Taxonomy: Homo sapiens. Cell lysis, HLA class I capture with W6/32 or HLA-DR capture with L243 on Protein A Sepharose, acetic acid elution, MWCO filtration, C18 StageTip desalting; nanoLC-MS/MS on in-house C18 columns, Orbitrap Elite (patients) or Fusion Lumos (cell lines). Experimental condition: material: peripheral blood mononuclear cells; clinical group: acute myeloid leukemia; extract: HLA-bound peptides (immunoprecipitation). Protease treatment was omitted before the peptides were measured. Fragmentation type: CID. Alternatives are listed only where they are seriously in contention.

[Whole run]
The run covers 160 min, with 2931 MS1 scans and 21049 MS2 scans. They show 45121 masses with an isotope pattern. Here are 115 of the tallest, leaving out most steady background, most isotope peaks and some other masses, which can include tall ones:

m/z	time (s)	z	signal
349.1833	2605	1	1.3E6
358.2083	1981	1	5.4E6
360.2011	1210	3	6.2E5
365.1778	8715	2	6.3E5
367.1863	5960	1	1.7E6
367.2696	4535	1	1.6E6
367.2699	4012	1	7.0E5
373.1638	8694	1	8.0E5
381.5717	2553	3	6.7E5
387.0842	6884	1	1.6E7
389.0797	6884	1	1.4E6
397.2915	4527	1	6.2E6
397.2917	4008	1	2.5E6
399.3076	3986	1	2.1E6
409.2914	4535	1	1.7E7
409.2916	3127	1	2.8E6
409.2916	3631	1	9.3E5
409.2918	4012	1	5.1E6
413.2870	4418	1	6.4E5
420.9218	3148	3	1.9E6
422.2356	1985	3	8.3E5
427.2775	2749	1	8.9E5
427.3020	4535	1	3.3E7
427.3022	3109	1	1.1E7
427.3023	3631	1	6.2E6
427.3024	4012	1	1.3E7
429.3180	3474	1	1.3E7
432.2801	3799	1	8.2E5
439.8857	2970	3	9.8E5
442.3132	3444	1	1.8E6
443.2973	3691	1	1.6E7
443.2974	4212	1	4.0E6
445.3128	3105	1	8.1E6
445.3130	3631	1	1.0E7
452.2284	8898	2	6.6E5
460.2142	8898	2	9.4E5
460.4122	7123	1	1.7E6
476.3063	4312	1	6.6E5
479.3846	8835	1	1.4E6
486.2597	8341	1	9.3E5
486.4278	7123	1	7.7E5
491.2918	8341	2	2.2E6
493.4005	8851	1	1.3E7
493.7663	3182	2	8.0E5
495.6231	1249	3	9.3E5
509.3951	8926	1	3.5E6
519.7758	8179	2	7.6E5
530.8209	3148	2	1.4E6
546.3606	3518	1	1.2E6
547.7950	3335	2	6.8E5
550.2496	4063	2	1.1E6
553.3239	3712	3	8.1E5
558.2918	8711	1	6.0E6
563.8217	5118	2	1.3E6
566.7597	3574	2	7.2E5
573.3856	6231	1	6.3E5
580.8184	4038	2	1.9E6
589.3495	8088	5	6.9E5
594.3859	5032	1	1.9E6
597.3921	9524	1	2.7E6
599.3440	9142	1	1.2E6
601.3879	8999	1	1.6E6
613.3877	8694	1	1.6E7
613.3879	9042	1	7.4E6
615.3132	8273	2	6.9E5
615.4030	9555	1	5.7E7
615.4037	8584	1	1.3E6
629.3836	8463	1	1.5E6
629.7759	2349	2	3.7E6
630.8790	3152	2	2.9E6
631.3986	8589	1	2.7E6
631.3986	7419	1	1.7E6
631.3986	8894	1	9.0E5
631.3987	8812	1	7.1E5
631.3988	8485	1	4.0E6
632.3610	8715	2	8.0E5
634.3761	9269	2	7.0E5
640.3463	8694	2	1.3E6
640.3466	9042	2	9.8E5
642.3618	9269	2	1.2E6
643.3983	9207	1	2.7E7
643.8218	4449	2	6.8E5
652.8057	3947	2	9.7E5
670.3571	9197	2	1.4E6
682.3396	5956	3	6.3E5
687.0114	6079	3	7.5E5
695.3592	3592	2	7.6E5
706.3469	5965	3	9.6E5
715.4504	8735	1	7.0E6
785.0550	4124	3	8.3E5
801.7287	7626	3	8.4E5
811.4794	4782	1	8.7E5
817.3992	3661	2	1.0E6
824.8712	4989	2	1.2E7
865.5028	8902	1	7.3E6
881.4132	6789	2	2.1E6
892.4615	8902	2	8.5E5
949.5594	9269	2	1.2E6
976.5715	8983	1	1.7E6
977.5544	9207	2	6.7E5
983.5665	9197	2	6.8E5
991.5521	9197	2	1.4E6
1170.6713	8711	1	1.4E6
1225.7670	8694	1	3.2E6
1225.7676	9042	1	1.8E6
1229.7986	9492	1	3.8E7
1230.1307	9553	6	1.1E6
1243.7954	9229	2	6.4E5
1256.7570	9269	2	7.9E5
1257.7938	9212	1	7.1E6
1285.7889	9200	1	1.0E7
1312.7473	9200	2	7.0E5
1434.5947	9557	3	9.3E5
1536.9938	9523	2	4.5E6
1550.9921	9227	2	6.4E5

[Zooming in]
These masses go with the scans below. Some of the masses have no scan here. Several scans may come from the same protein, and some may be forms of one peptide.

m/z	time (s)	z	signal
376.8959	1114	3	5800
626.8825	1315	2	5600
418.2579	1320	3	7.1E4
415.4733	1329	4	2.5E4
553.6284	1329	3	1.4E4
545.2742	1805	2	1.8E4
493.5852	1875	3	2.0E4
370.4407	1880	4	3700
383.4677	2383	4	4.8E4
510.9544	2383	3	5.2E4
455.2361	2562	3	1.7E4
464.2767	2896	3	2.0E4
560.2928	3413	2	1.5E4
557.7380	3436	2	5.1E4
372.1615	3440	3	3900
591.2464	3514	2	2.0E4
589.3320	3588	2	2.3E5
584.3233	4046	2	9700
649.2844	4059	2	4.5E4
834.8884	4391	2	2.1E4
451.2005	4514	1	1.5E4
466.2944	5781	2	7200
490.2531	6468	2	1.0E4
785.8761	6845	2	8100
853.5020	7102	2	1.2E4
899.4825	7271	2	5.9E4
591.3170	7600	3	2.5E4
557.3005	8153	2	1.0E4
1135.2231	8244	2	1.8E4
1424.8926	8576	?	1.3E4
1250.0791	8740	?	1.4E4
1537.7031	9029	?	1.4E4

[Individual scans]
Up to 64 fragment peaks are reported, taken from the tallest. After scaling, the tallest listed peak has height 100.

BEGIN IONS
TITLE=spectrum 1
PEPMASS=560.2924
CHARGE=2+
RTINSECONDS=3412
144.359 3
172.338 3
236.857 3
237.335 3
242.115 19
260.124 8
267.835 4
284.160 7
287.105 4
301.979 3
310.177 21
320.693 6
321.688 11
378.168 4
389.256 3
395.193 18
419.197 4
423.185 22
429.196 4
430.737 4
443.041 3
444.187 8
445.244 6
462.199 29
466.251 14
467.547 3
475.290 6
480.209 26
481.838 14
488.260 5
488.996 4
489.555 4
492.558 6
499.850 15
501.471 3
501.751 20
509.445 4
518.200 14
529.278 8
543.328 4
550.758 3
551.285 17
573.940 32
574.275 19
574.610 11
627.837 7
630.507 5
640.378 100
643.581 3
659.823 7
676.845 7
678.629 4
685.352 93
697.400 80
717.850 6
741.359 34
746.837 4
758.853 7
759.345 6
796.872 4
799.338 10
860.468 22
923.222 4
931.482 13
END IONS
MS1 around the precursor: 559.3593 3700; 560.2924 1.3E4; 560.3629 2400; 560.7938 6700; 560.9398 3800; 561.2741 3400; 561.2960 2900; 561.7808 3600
ID: TSAYGPPTRAV (secure, 99%)
From: WW domain-binding protein 11 (WBP11, Q9Y2W2)
Annotation:
y6 640.378
y7 697.400
b5-18 462.199
b5 480.209
b4 423.185
y8 860.468
b10^2 501.751
b3-18 242.115
a4 395.193
precursor-18^2 551.285
y9^2 466.251
y9 931.482
b3 260.124
y6^2 320.693
y8^2 430.737
y5 543.328

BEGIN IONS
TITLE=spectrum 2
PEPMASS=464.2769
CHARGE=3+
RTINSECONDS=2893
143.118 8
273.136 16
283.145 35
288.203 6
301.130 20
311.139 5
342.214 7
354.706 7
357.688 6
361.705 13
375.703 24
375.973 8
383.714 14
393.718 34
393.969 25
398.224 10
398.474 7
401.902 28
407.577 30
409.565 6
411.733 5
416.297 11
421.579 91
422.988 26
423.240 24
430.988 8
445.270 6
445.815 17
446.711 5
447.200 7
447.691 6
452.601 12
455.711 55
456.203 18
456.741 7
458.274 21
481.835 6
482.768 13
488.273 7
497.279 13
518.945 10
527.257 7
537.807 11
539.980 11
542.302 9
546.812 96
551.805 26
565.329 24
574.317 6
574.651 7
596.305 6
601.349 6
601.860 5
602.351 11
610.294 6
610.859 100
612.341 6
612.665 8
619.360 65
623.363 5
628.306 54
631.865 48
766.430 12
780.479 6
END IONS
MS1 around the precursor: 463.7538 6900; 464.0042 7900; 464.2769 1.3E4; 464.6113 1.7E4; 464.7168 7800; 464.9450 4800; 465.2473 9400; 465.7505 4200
ID: GLKVREYELRK (secure, 99%)
From: Large ribosomal subunit protein uL5 (RPL11, P62913)
Annotation:
y9^2 610.859
y8^2 546.812
y9^3 407.577
precursor-18^3 458.274
y7^2 497.279
y8-18^2 537.807
y9-17^2 602.351
y3 416.297
a2 143.118
y5^2 354.706
b6^2 342.214
y10^3 445.270
y9-18^2 601.860

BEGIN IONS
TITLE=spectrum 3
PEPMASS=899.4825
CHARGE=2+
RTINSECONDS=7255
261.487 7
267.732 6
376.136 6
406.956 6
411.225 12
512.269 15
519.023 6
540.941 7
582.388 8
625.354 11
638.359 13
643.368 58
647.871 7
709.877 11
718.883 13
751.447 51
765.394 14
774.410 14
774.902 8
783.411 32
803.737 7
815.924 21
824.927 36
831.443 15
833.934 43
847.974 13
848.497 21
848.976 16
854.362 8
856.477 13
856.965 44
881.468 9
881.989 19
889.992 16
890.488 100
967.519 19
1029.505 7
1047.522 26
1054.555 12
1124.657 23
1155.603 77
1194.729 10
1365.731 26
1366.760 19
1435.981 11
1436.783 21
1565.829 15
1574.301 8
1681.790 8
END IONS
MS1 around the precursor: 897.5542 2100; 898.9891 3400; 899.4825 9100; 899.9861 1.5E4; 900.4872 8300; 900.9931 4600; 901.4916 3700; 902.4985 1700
ID: RIDGPVISESTPIAETI (secure, 99%)
From: Lamina-associated polypeptide 2, isoforms beta/gamma (TMPO, P42167)
Annotation:
precursor-18^2 890.488
b11 1155.603
y6 643.368
b7 751.447
b16^2 833.934
b16-18^2 824.927
b15^2 783.411
b13 1365.731
y10 1047.522
b14 1436.783
b9 967.519
int. PIAET 512.269
y8 831.443
b15 1565.829
b15-18^2 774.410
b6 638.359
b14^2 718.883
b8-17^2 411.225
b10 1054.555
y6-18 625.354
b14-18^2 709.877
b15-17^2 774.902
y10-18 1029.505

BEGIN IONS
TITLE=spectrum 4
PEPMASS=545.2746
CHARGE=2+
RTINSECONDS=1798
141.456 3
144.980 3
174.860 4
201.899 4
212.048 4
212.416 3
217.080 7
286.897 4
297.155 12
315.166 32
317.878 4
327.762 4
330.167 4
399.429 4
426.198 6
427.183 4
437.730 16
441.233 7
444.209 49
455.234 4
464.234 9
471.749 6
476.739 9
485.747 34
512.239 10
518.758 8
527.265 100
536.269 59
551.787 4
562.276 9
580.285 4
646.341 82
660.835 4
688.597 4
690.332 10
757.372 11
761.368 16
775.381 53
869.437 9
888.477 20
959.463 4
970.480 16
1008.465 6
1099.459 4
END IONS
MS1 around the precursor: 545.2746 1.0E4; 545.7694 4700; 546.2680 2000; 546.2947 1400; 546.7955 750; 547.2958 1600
ID: NSIEPAKETT (secure, 99%)
From: Solute carrier family 2, facilitated glucose transporter member 14 (SLC2A14, Q8TDB8) (or a close relative)
Annotation:
y6 646.341
precursor-18^2 536.269
y7 775.381
b4 444.209
b9^2 485.747
b3 315.166
y8 888.477
b9 970.480
b3-18 297.155
y7-18 757.372
b9-18^2 476.739
b8 869.437
b4-18 426.198
b4-17 427.183
int. SIE 330.167

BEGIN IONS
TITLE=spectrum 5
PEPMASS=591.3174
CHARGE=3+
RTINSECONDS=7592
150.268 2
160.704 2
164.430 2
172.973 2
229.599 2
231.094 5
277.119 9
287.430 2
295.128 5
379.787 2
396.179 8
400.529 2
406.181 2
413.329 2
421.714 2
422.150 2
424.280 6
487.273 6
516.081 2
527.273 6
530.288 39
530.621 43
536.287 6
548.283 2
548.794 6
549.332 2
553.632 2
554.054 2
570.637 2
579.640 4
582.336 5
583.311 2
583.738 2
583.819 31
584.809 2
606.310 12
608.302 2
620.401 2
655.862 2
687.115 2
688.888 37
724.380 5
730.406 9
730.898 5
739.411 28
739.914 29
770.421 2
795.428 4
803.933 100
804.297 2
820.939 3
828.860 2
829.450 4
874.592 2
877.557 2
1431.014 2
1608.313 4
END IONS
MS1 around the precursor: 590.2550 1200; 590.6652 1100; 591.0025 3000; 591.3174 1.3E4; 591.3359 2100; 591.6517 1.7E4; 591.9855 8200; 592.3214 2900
ID: TGNFKHASPILPITEF (probable, 90%)
From: Lamina-associated polypeptide 2, isoforms beta/gamma (TMPO, P42167)
Annotation:
b15^2 803.933
b13^2 688.888
b11^2 583.819
b14^2 M+1 739.914
b14^2 739.411
y5 606.310
y2-18 277.119
b14-18^2 730.406
y3 396.179
b10^2 527.273
b14-17^2 730.898
y2 295.128
b5 548.283

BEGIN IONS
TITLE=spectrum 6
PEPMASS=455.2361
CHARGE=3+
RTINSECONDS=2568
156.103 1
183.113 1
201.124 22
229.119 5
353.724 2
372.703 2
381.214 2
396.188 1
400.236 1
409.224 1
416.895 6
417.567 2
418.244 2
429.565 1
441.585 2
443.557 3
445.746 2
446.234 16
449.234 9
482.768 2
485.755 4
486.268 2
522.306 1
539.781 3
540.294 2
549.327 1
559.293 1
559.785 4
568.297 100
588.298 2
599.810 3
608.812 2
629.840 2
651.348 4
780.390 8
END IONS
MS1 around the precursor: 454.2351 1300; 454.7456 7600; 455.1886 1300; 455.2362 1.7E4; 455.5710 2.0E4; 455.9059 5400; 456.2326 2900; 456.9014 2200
ID: DLGNEERKQKF (secure, 99%)
From: Small acidic protein (SMAP, O00193)
Annotation:
y9^2 568.297
a2 201.124
precursor-18^3 449.234
y10^3 416.895
b2 229.119
y9-17^2 559.785
b10^2 599.810
y8^2 539.781
y5^2 353.724
y7^2 482.768
y6^2 418.244
y9-18^2 559.293

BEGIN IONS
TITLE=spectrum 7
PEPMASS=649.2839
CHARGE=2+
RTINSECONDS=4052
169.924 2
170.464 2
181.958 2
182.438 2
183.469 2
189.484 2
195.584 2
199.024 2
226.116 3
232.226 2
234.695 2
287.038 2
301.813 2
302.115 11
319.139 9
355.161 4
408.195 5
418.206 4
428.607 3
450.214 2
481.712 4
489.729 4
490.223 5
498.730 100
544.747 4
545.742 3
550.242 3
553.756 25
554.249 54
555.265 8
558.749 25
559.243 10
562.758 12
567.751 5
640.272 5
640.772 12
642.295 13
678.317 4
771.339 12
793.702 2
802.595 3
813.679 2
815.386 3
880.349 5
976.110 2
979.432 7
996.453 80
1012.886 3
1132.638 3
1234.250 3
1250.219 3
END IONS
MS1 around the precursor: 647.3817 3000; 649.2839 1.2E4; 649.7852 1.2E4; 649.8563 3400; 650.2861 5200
ID: [+42.0106]-MQPQESHVHY (secure, 99%)
From: Small integral membrane protein 1 (SMIM1, B2RUZ4)
Annotation:
y8^2 498.730
y8 996.453
y9-17^2 554.249
y9-18^2 553.756
b9^2 558.749
y5 642.295
y6 771.339
y9^2 562.758
precursor-17^2 640.772
b2 302.115
y2 319.139
y4 555.265
b8 979.432
precursor-18^2 640.272
b8^2 490.223
b7 880.349
int. PQESHV 678.317
b8-17^2 481.712
int. PQE 355.161
y3 418.206
y8-18^2 489.729
b9-17^2 550.242
int. QP 226.116

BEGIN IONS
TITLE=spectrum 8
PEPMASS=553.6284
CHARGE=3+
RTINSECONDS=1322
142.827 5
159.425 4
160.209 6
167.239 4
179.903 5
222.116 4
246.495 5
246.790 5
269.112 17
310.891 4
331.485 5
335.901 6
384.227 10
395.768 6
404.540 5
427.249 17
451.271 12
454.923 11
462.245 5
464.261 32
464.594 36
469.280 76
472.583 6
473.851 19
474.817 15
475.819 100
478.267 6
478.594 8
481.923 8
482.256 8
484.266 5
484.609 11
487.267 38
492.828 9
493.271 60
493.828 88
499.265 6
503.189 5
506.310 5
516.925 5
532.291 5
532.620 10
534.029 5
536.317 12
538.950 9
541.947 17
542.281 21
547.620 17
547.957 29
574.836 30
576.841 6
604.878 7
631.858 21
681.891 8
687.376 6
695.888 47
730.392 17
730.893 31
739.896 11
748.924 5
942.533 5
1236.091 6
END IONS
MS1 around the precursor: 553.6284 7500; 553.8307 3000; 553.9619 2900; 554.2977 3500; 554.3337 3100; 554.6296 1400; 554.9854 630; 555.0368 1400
ID: TLKQRRVEHNQSY (probable, 90%)
From: Lamina-associated polypeptide 2, isoforms beta/gamma (TMPO, P42167)
Annotation:
b11^2 695.888
b12-17^2 730.893
b9^2 574.836
precursor-17^3 547.957
b10^2 631.858
precursor-18^3 547.620
b12-18^2 730.392
y2 269.112
b11-17^2 687.376
b8^2 506.310

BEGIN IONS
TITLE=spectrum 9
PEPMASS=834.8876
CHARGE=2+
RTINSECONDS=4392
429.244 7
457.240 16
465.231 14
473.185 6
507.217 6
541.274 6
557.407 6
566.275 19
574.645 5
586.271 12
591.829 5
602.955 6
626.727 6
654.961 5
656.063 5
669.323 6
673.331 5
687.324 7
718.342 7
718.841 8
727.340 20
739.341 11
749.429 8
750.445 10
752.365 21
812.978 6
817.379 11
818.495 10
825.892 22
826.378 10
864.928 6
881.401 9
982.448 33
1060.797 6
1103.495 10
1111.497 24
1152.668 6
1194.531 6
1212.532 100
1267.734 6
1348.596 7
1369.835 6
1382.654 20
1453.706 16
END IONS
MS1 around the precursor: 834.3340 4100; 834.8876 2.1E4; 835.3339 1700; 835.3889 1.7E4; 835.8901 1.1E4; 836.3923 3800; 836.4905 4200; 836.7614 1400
ID: SQAGITETEWTSGSSK (secure, 99%)
From: Lamina-associated polypeptide 2, isoforms beta/gamma (TMPO, P42167)
Annotation:
y11 1212.532
y9 982.448
y10 1111.497
precursor-18^2 825.892
y7 752.365
y14^2 727.340
y13 1382.654
y6 566.275
b5 457.240
y14 1453.706
y5 465.231
precursor-17^2 826.378
b10 1103.495
y8 881.401
y14-17^2 718.841
y14-18^2 718.342
b7 687.324
a5 429.244
b13 1348.596
b7-18 669.323
y11-18 1194.531

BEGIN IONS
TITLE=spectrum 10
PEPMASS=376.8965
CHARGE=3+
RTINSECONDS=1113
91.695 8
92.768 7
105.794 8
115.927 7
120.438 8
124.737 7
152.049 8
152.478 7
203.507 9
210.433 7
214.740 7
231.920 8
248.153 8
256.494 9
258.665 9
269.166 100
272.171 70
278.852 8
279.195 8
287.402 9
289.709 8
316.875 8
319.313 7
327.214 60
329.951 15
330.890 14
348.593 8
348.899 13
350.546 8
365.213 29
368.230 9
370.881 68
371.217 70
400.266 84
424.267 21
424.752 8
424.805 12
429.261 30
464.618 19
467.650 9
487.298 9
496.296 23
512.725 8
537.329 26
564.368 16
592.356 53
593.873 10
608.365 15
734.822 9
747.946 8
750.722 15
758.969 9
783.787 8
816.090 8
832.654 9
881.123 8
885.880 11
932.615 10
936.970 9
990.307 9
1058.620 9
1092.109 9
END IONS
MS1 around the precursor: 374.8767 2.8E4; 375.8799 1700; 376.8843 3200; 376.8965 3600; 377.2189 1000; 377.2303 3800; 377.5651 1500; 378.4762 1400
ID: RLGPPAHKPR (secure, 99%)
From: Lymphocyte antigen 6 complex locus protein G6f (LY6G6F, Q5SQ64)
Annotation:
y4^2 269.166
y3 400.266
precursor-17^3 371.217
y2 272.171
b3 327.214
b6 592.356
b8^2 429.261
b7^2 365.213
y4 537.329
b4 424.267
y5 608.365

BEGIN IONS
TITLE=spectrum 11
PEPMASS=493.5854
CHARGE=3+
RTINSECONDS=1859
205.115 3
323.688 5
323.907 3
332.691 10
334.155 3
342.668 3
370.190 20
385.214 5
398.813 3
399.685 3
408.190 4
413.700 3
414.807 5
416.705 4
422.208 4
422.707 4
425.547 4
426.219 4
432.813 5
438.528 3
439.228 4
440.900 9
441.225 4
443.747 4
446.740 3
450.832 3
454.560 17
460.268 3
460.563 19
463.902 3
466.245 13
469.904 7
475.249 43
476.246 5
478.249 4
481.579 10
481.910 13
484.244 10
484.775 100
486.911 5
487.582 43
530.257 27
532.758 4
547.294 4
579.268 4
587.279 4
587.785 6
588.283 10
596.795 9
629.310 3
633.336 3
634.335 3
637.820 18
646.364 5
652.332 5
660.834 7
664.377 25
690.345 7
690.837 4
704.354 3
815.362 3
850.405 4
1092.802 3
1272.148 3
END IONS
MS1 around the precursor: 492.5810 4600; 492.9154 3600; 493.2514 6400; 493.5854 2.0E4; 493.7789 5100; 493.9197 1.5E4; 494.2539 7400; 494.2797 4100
ID: ASKQDGPMPKPHSV (secure, 99%)
From: Vesicle-associated membrane protein-associated protein A (VAPA, Q9P0L0)
Annotation:
y9^2 475.249
precursor-18^3 487.582
b5 530.257
y6 664.377
b12^2 637.820
y9-18^2 466.245
y11-17^2 588.283
y6^2 332.691
y11^2 596.795
y13^3 469.904
y12^2 660.834
y11-18^2 587.785
y6-18 646.364
y12-17^2 652.332
y6-18^2 323.688
b6 587.279
int. PKPHS 547.294
y10^2 532.758
b8^2 408.190
y4 439.228
b7^2 342.668
y13^2 704.354
b7-17^2 334.155
y2 205.115
int. PKPH 460.268
b8 815.362
b12-17^2 629.310
y8^2 446.740

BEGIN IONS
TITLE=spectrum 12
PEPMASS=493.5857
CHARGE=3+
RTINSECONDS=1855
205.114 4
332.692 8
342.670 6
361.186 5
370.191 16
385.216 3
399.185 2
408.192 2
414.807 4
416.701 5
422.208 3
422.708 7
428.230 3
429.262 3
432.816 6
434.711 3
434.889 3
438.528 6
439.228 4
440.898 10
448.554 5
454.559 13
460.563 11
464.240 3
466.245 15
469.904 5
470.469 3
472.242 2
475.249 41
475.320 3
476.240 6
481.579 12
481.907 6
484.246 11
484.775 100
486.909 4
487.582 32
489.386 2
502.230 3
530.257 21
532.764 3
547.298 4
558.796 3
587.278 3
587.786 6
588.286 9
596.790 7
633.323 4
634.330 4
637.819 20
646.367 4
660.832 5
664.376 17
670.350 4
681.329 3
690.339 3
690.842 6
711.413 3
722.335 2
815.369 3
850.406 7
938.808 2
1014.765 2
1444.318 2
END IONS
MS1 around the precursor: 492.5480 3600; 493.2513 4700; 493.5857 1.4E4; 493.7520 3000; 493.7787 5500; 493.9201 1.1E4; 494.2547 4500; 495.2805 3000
Same precursor as scan 11 and at about the same time. Shared peaks include scan 11's y4, y6, y6^2, y9^2, y10^2, y11^2, y12^2 and y13^3.
ID: ASKQDGPMPKPHSV (secure, 99%)
From: Vesicle-associated membrane protein-associated protein A (VAPA, Q9P0L0)
Annotation:
y9^2 475.249
precursor-18^3 487.582
b5 530.257
b12^2 637.819
y6 664.376
y9-18^2 466.245
y12^3 440.898
y11-17^2 588.286
y6^2 332.692
y11^2 596.790
y11-18^2 587.786
b7^2 342.670
y12^2 660.832
y13^3 469.904
y6-18 646.367
y2 205.114
y4 439.228
int. PKPHS 547.298
b13^2 681.329
b6 587.278
y10^2 532.764
b8 815.369
b8^2 408.192
b8-18^2 399.185

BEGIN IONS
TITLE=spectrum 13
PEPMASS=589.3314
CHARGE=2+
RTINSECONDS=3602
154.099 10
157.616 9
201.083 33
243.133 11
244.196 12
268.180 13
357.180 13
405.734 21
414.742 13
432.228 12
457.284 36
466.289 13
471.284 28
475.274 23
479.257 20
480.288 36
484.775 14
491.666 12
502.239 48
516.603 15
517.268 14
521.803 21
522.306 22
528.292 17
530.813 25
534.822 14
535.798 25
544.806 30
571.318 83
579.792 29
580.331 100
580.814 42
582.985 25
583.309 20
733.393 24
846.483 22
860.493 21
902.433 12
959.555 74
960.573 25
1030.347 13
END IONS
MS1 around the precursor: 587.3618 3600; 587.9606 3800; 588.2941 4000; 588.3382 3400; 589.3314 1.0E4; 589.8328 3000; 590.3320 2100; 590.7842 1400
ID: unidentified

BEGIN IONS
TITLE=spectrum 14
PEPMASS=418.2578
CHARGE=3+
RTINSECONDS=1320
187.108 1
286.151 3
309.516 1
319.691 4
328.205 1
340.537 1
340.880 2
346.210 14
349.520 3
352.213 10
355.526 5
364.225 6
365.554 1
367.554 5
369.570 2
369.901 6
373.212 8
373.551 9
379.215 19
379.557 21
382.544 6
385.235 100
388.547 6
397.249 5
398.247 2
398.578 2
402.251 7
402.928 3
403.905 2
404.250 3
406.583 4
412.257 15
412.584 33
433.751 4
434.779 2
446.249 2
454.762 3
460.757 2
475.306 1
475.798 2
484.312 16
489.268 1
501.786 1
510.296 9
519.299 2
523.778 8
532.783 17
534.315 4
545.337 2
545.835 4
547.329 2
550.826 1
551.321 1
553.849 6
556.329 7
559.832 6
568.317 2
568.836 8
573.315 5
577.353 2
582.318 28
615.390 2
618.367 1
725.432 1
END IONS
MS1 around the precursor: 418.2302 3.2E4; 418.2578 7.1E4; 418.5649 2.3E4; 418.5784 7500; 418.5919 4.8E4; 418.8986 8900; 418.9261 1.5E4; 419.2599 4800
ID: [+42.0106]-SRPVRNRKVV (probable, 90%)
From: Nuclear ubiquitous casein and cyclin-dependent kinase substrate 1 (NUCKS1, Q9H1E3)
Annotation:
precursor-17^3 412.584
y8^2 484.312
precursor-18^3 412.257
b8-17^2 510.296
b9-17^2 559.832
y9-17^2 553.849
b5^2 319.691
b2 286.151
b7^2 454.762
y8-17^2 475.798
y5 615.390
b7-17^2 446.249

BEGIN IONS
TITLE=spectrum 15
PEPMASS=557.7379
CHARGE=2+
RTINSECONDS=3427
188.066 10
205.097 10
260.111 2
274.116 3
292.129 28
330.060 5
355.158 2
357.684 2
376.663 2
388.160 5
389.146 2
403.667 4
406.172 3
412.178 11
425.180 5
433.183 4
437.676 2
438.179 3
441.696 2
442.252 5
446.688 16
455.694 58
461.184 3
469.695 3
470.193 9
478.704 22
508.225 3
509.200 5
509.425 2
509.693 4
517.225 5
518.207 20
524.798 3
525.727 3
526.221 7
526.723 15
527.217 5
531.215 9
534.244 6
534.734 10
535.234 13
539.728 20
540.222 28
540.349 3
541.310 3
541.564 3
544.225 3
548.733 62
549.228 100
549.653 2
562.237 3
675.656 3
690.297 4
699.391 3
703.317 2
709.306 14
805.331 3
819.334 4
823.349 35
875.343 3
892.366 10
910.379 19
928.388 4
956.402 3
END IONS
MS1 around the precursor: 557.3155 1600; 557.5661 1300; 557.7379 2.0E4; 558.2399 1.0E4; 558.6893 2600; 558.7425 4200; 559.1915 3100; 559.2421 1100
ID: GTHEHFNSW (secure, 99%)
From: Unconventional myosin-If (MYO1F, O00160)
Annotation:
precursor-17^2 549.228
precursor-18^2 548.733
b8^2 455.694
b7 823.349
y2 292.129
y7^2 478.704
b8 910.379
b8-18^2 446.688
b6 709.306
y4-18 535.234
b7^2 412.178
b8-18 892.366
y1 205.097
y7-17^2 470.193
a5 534.244
b4 425.180
y3-18 388.160
b7-17^2 403.667
y5 690.297
y3 406.172
y2-18 274.116
b5-18 544.225
y7 956.402
b7-18 805.331
y7-18^2 469.695
b5 562.237
y3-17 389.146
b6^2 355.158

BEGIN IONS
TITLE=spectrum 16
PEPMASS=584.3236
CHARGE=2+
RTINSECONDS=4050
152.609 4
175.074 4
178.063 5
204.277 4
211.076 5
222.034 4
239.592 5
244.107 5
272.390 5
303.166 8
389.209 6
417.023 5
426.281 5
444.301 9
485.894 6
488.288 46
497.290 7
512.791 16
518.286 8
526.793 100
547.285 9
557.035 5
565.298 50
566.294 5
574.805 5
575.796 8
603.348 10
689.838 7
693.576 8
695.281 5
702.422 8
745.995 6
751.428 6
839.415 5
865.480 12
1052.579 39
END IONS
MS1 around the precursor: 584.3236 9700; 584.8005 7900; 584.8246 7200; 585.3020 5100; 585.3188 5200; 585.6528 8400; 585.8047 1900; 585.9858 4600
ID: SSKYVPKYVP (secure, 99%)
From: Lamina-associated polypeptide 2, isoforms beta/gamma (TMPO, P42167)
Annotation:
b9^2 526.793
b5 565.298
y4-18 488.288
b9 1052.579
y7 865.480
y5 603.348
b5-18 547.285
b3 303.166
y6 702.422
b9-17^2 518.286
y8^2 497.290
b2 175.074

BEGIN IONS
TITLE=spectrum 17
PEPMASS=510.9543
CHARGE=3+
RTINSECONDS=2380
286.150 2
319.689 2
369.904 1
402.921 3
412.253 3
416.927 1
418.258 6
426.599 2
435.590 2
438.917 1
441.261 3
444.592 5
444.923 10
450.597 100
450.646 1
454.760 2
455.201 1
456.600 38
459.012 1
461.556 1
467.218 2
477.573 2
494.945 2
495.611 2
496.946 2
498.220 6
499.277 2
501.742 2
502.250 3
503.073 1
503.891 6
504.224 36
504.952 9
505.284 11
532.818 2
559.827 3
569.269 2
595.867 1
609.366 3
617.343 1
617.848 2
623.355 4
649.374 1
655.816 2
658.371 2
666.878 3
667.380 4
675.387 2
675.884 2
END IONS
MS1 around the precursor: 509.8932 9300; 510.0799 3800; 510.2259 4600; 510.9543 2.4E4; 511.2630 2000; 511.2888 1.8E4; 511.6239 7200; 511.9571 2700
Compared with scan 14, this peptide measures about 278.09 Da heavier. The peaks in common include that scan's b2, b5^2 and b7^2. Moved by the same mass, divided by the ion's charge: scan 14's y8^2 to 623.355 (y10^2 here).
ID: [+42.0106]-SRPVRNRKVVDY (probable, 90%)
From: Nuclear ubiquitous casein and cyclin-dependent kinase substrate 1 (NUCKS1, Q9H1E3)
Annotation:
precursor-18^3 M+1 505.284
precursor-18^3 504.952
b11-17^2 M+1 667.380
y10^2 623.355
b11-17^2 666.878
b10-17^2 609.366
b9-17^2 559.827
b11^2 M+1 675.884
b11^2 675.387
b5^2 319.689
b2 286.150
b7^2 454.760

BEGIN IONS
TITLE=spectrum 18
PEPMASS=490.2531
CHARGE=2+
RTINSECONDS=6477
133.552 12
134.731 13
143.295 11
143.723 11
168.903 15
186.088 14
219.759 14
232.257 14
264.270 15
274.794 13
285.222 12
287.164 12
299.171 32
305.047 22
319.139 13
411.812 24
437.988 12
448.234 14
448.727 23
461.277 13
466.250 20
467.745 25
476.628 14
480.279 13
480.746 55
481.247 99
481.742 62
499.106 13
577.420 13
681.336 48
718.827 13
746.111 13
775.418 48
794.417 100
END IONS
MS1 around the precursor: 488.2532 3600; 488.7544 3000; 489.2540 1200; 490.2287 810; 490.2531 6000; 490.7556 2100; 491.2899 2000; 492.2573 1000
ID: NALKSFNW (favoured, 65%)
From: Disheveled-associated activator of morphogenesis 1 (DAAM1, Q9Y4D1), if the peptide is right
Annotation:
y6 794.417
precursor-18^2 481.247
precursor-17^2 481.742
y5 681.336
b7 775.418
b3 299.171
b2 186.088
y2 319.139

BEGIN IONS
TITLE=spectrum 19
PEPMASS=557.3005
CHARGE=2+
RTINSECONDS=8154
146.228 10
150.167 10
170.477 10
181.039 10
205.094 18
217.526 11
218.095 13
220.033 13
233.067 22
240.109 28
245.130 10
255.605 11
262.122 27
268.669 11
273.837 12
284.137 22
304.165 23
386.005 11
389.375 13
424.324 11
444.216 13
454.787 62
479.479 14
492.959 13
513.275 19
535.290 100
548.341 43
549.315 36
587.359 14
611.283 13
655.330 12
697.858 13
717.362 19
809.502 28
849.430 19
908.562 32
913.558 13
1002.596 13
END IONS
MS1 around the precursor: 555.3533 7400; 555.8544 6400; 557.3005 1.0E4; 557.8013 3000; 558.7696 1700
ID: none found

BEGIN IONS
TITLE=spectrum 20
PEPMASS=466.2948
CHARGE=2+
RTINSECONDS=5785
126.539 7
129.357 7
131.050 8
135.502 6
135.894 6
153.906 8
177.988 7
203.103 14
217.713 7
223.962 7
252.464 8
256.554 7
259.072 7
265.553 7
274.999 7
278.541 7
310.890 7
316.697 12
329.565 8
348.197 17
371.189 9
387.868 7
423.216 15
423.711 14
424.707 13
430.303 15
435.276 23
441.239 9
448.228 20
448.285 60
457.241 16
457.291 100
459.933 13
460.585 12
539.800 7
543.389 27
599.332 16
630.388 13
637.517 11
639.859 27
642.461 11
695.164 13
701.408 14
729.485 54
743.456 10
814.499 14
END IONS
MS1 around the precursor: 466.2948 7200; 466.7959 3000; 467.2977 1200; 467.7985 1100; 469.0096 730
ID: TTSVIKIAV (secure, 99%)
From: 116 kDa U5 small nuclear ribonucleoprotein component (EFTUD2, Q15029)
Annotation:
precursor-18^2 457.291
y7 729.485
y5 543.389
y4 430.303
b8 814.499
b2 203.103
b6 630.388
y6 642.461
b7 743.456
b4-18 371.189

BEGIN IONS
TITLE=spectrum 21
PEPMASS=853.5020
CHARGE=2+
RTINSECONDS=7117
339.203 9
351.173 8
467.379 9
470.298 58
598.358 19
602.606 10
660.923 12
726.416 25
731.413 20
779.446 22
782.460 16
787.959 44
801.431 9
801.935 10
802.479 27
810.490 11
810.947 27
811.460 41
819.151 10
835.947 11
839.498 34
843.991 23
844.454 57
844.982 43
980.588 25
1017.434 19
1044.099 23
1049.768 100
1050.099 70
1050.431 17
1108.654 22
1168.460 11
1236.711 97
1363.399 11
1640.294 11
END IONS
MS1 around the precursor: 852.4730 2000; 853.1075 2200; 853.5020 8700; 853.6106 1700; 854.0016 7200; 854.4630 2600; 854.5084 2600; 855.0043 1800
ID: AALGQKQGILGAQPQLI (probable, 90%)
From: Cell cycle and apoptosis regulator protein 2 (CCAR2, Q8N163)
Annotation:
b13 1236.711
y4 470.298
b16^2 787.959
precursor-17^2 844.982
y8 839.498
b10 980.588
y7 726.416
b12 1108.654
b16-17^2 779.446
b15^2 731.413
y5 598.358
y15^2 782.460
int. PQL 339.203

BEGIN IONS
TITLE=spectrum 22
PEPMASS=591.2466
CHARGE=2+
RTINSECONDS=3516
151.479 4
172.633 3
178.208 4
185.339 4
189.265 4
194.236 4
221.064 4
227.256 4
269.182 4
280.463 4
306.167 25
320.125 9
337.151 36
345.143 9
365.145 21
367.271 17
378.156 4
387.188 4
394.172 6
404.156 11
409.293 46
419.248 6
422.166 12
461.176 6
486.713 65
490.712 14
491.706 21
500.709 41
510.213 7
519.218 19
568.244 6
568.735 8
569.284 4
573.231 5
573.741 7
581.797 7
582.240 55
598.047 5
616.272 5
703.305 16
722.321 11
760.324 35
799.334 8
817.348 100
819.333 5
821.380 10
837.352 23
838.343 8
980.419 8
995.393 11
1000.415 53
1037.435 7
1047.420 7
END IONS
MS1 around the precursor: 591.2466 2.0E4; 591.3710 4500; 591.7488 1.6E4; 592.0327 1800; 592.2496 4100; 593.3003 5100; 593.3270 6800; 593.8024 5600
ID: SGGYGGSRDYY (secure, 99%)
From: Cold-inducible RNA-binding protein (CIRBP, Q14011)
Annotation:
y7 817.348
precursor-18^2 582.240
b10 1000.415
b10^2 500.709
a4 337.151
y6 760.324
b9 837.352
b10-18^2 491.706
b4 365.145
y9^2 519.218
y5 703.305
y8^2 490.712
b5 422.166
b8 722.321
b5-18 404.156
y2 345.143
y7-18 799.334
y8 980.419
y9-18^2 510.213
y9 1037.435
b6-18 461.176
a5 394.172
b9-18 819.333
y4 616.272

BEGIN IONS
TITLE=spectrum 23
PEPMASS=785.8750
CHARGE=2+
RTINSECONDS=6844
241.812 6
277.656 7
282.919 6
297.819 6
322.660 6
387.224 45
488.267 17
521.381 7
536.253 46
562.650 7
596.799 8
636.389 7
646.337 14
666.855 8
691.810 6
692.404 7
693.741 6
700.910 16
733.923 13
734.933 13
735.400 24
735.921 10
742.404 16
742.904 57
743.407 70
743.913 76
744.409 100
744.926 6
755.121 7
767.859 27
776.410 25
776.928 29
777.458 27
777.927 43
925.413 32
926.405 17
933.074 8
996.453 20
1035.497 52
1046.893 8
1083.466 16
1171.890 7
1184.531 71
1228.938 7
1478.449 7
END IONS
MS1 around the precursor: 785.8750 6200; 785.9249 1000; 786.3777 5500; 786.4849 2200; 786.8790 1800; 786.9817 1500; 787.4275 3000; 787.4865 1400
ID: KEMFPYEASTPTGI (probable, 90%)
From: Lamina-associated polypeptide 2, isoforms beta/gamma (TMPO, P42167)
Annotation:
b10 1184.531
y10 1035.497
b4 536.253
y4 387.224
b7 925.413
b8 996.453
y5 488.267
b9 1083.466
y7 646.337
b12^2 691.810

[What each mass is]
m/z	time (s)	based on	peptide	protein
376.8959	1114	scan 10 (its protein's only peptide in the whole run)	RLGPPAHKPR	LY6G6F (rests on one peptide)
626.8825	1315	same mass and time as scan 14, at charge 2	[+42.0106]-SRPVRNRKVV	NUCKS1
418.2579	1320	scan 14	[+42.0106]-SRPVRNRKVV	NUCKS1
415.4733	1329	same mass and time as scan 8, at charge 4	TLKQRRVEHNQSY	TMPO
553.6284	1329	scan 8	TLKQRRVEHNQSY	TMPO
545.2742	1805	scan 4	NSIEPAKETT	SLC2A14 (or a close relative)
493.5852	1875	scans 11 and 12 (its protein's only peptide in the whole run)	ASKQDGPMPKPHSV	VAPA (rests on one peptide)
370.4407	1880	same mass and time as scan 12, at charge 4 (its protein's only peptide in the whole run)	ASKQDGPMPKPHSV	VAPA (rests on one peptide)
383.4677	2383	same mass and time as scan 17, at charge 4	[+42.0106]-SRPVRNRKVVDY	NUCKS1
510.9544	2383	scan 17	[+42.0106]-SRPVRNRKVVDY	NUCKS1
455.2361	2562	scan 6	DLGNEERKQKF	SMAP
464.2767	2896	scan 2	GLKVREYELRK	RPL11
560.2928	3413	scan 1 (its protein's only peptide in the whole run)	TSAYGPPTRAV	WBP11 (rests on one peptide)
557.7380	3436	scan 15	GTHEHFNSW	MYO1F
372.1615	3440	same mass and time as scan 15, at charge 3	GTHEHFNSW	MYO1F
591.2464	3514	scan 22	SGGYGGSRDYY	CIRBP
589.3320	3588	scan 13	unknown	-
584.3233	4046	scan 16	SSKYVPKYVP	TMPO
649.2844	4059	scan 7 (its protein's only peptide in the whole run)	[+42.0106]-MQPQESHVHY	SMIM1 (rests on one peptide)
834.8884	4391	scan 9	SQAGITETEWTSGSSK	TMPO
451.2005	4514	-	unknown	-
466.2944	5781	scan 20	TTSVIKIAV	EFTUD2
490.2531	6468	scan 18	NALKSFNW (uncertain)	DAAM1, if the peptide is right
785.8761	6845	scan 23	KEMFPYEASTPTGI	TMPO
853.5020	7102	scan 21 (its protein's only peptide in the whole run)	AALGQKQGILGAQPQLI	CCAR2 (rests on one peptide)
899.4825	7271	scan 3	RIDGPVISESTPIAETI	TMPO
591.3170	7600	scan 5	TGNFKHASPILPITEF	TMPO
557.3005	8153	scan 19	unknown	-
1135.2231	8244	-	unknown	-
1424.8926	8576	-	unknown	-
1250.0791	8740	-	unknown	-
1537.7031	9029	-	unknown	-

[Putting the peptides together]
- Scans 3, 5, 8, 9, 16 and 23: 6 peptides of Lamina-associated polypeptide 2, isoforms beta/gamma (TMPO, P42167). These scans cover residues 211-239, 269-285, 299-314, 346-359 and 387-396 of its 454 residues.
- Scans 14 and 17: 2 peptides of Nuclear ubiquitous casein and cyclin-dependent kinase substrate 1 (NUCKS1, Q9H1E3). These scans cover residues 2-13 of its 243 residues.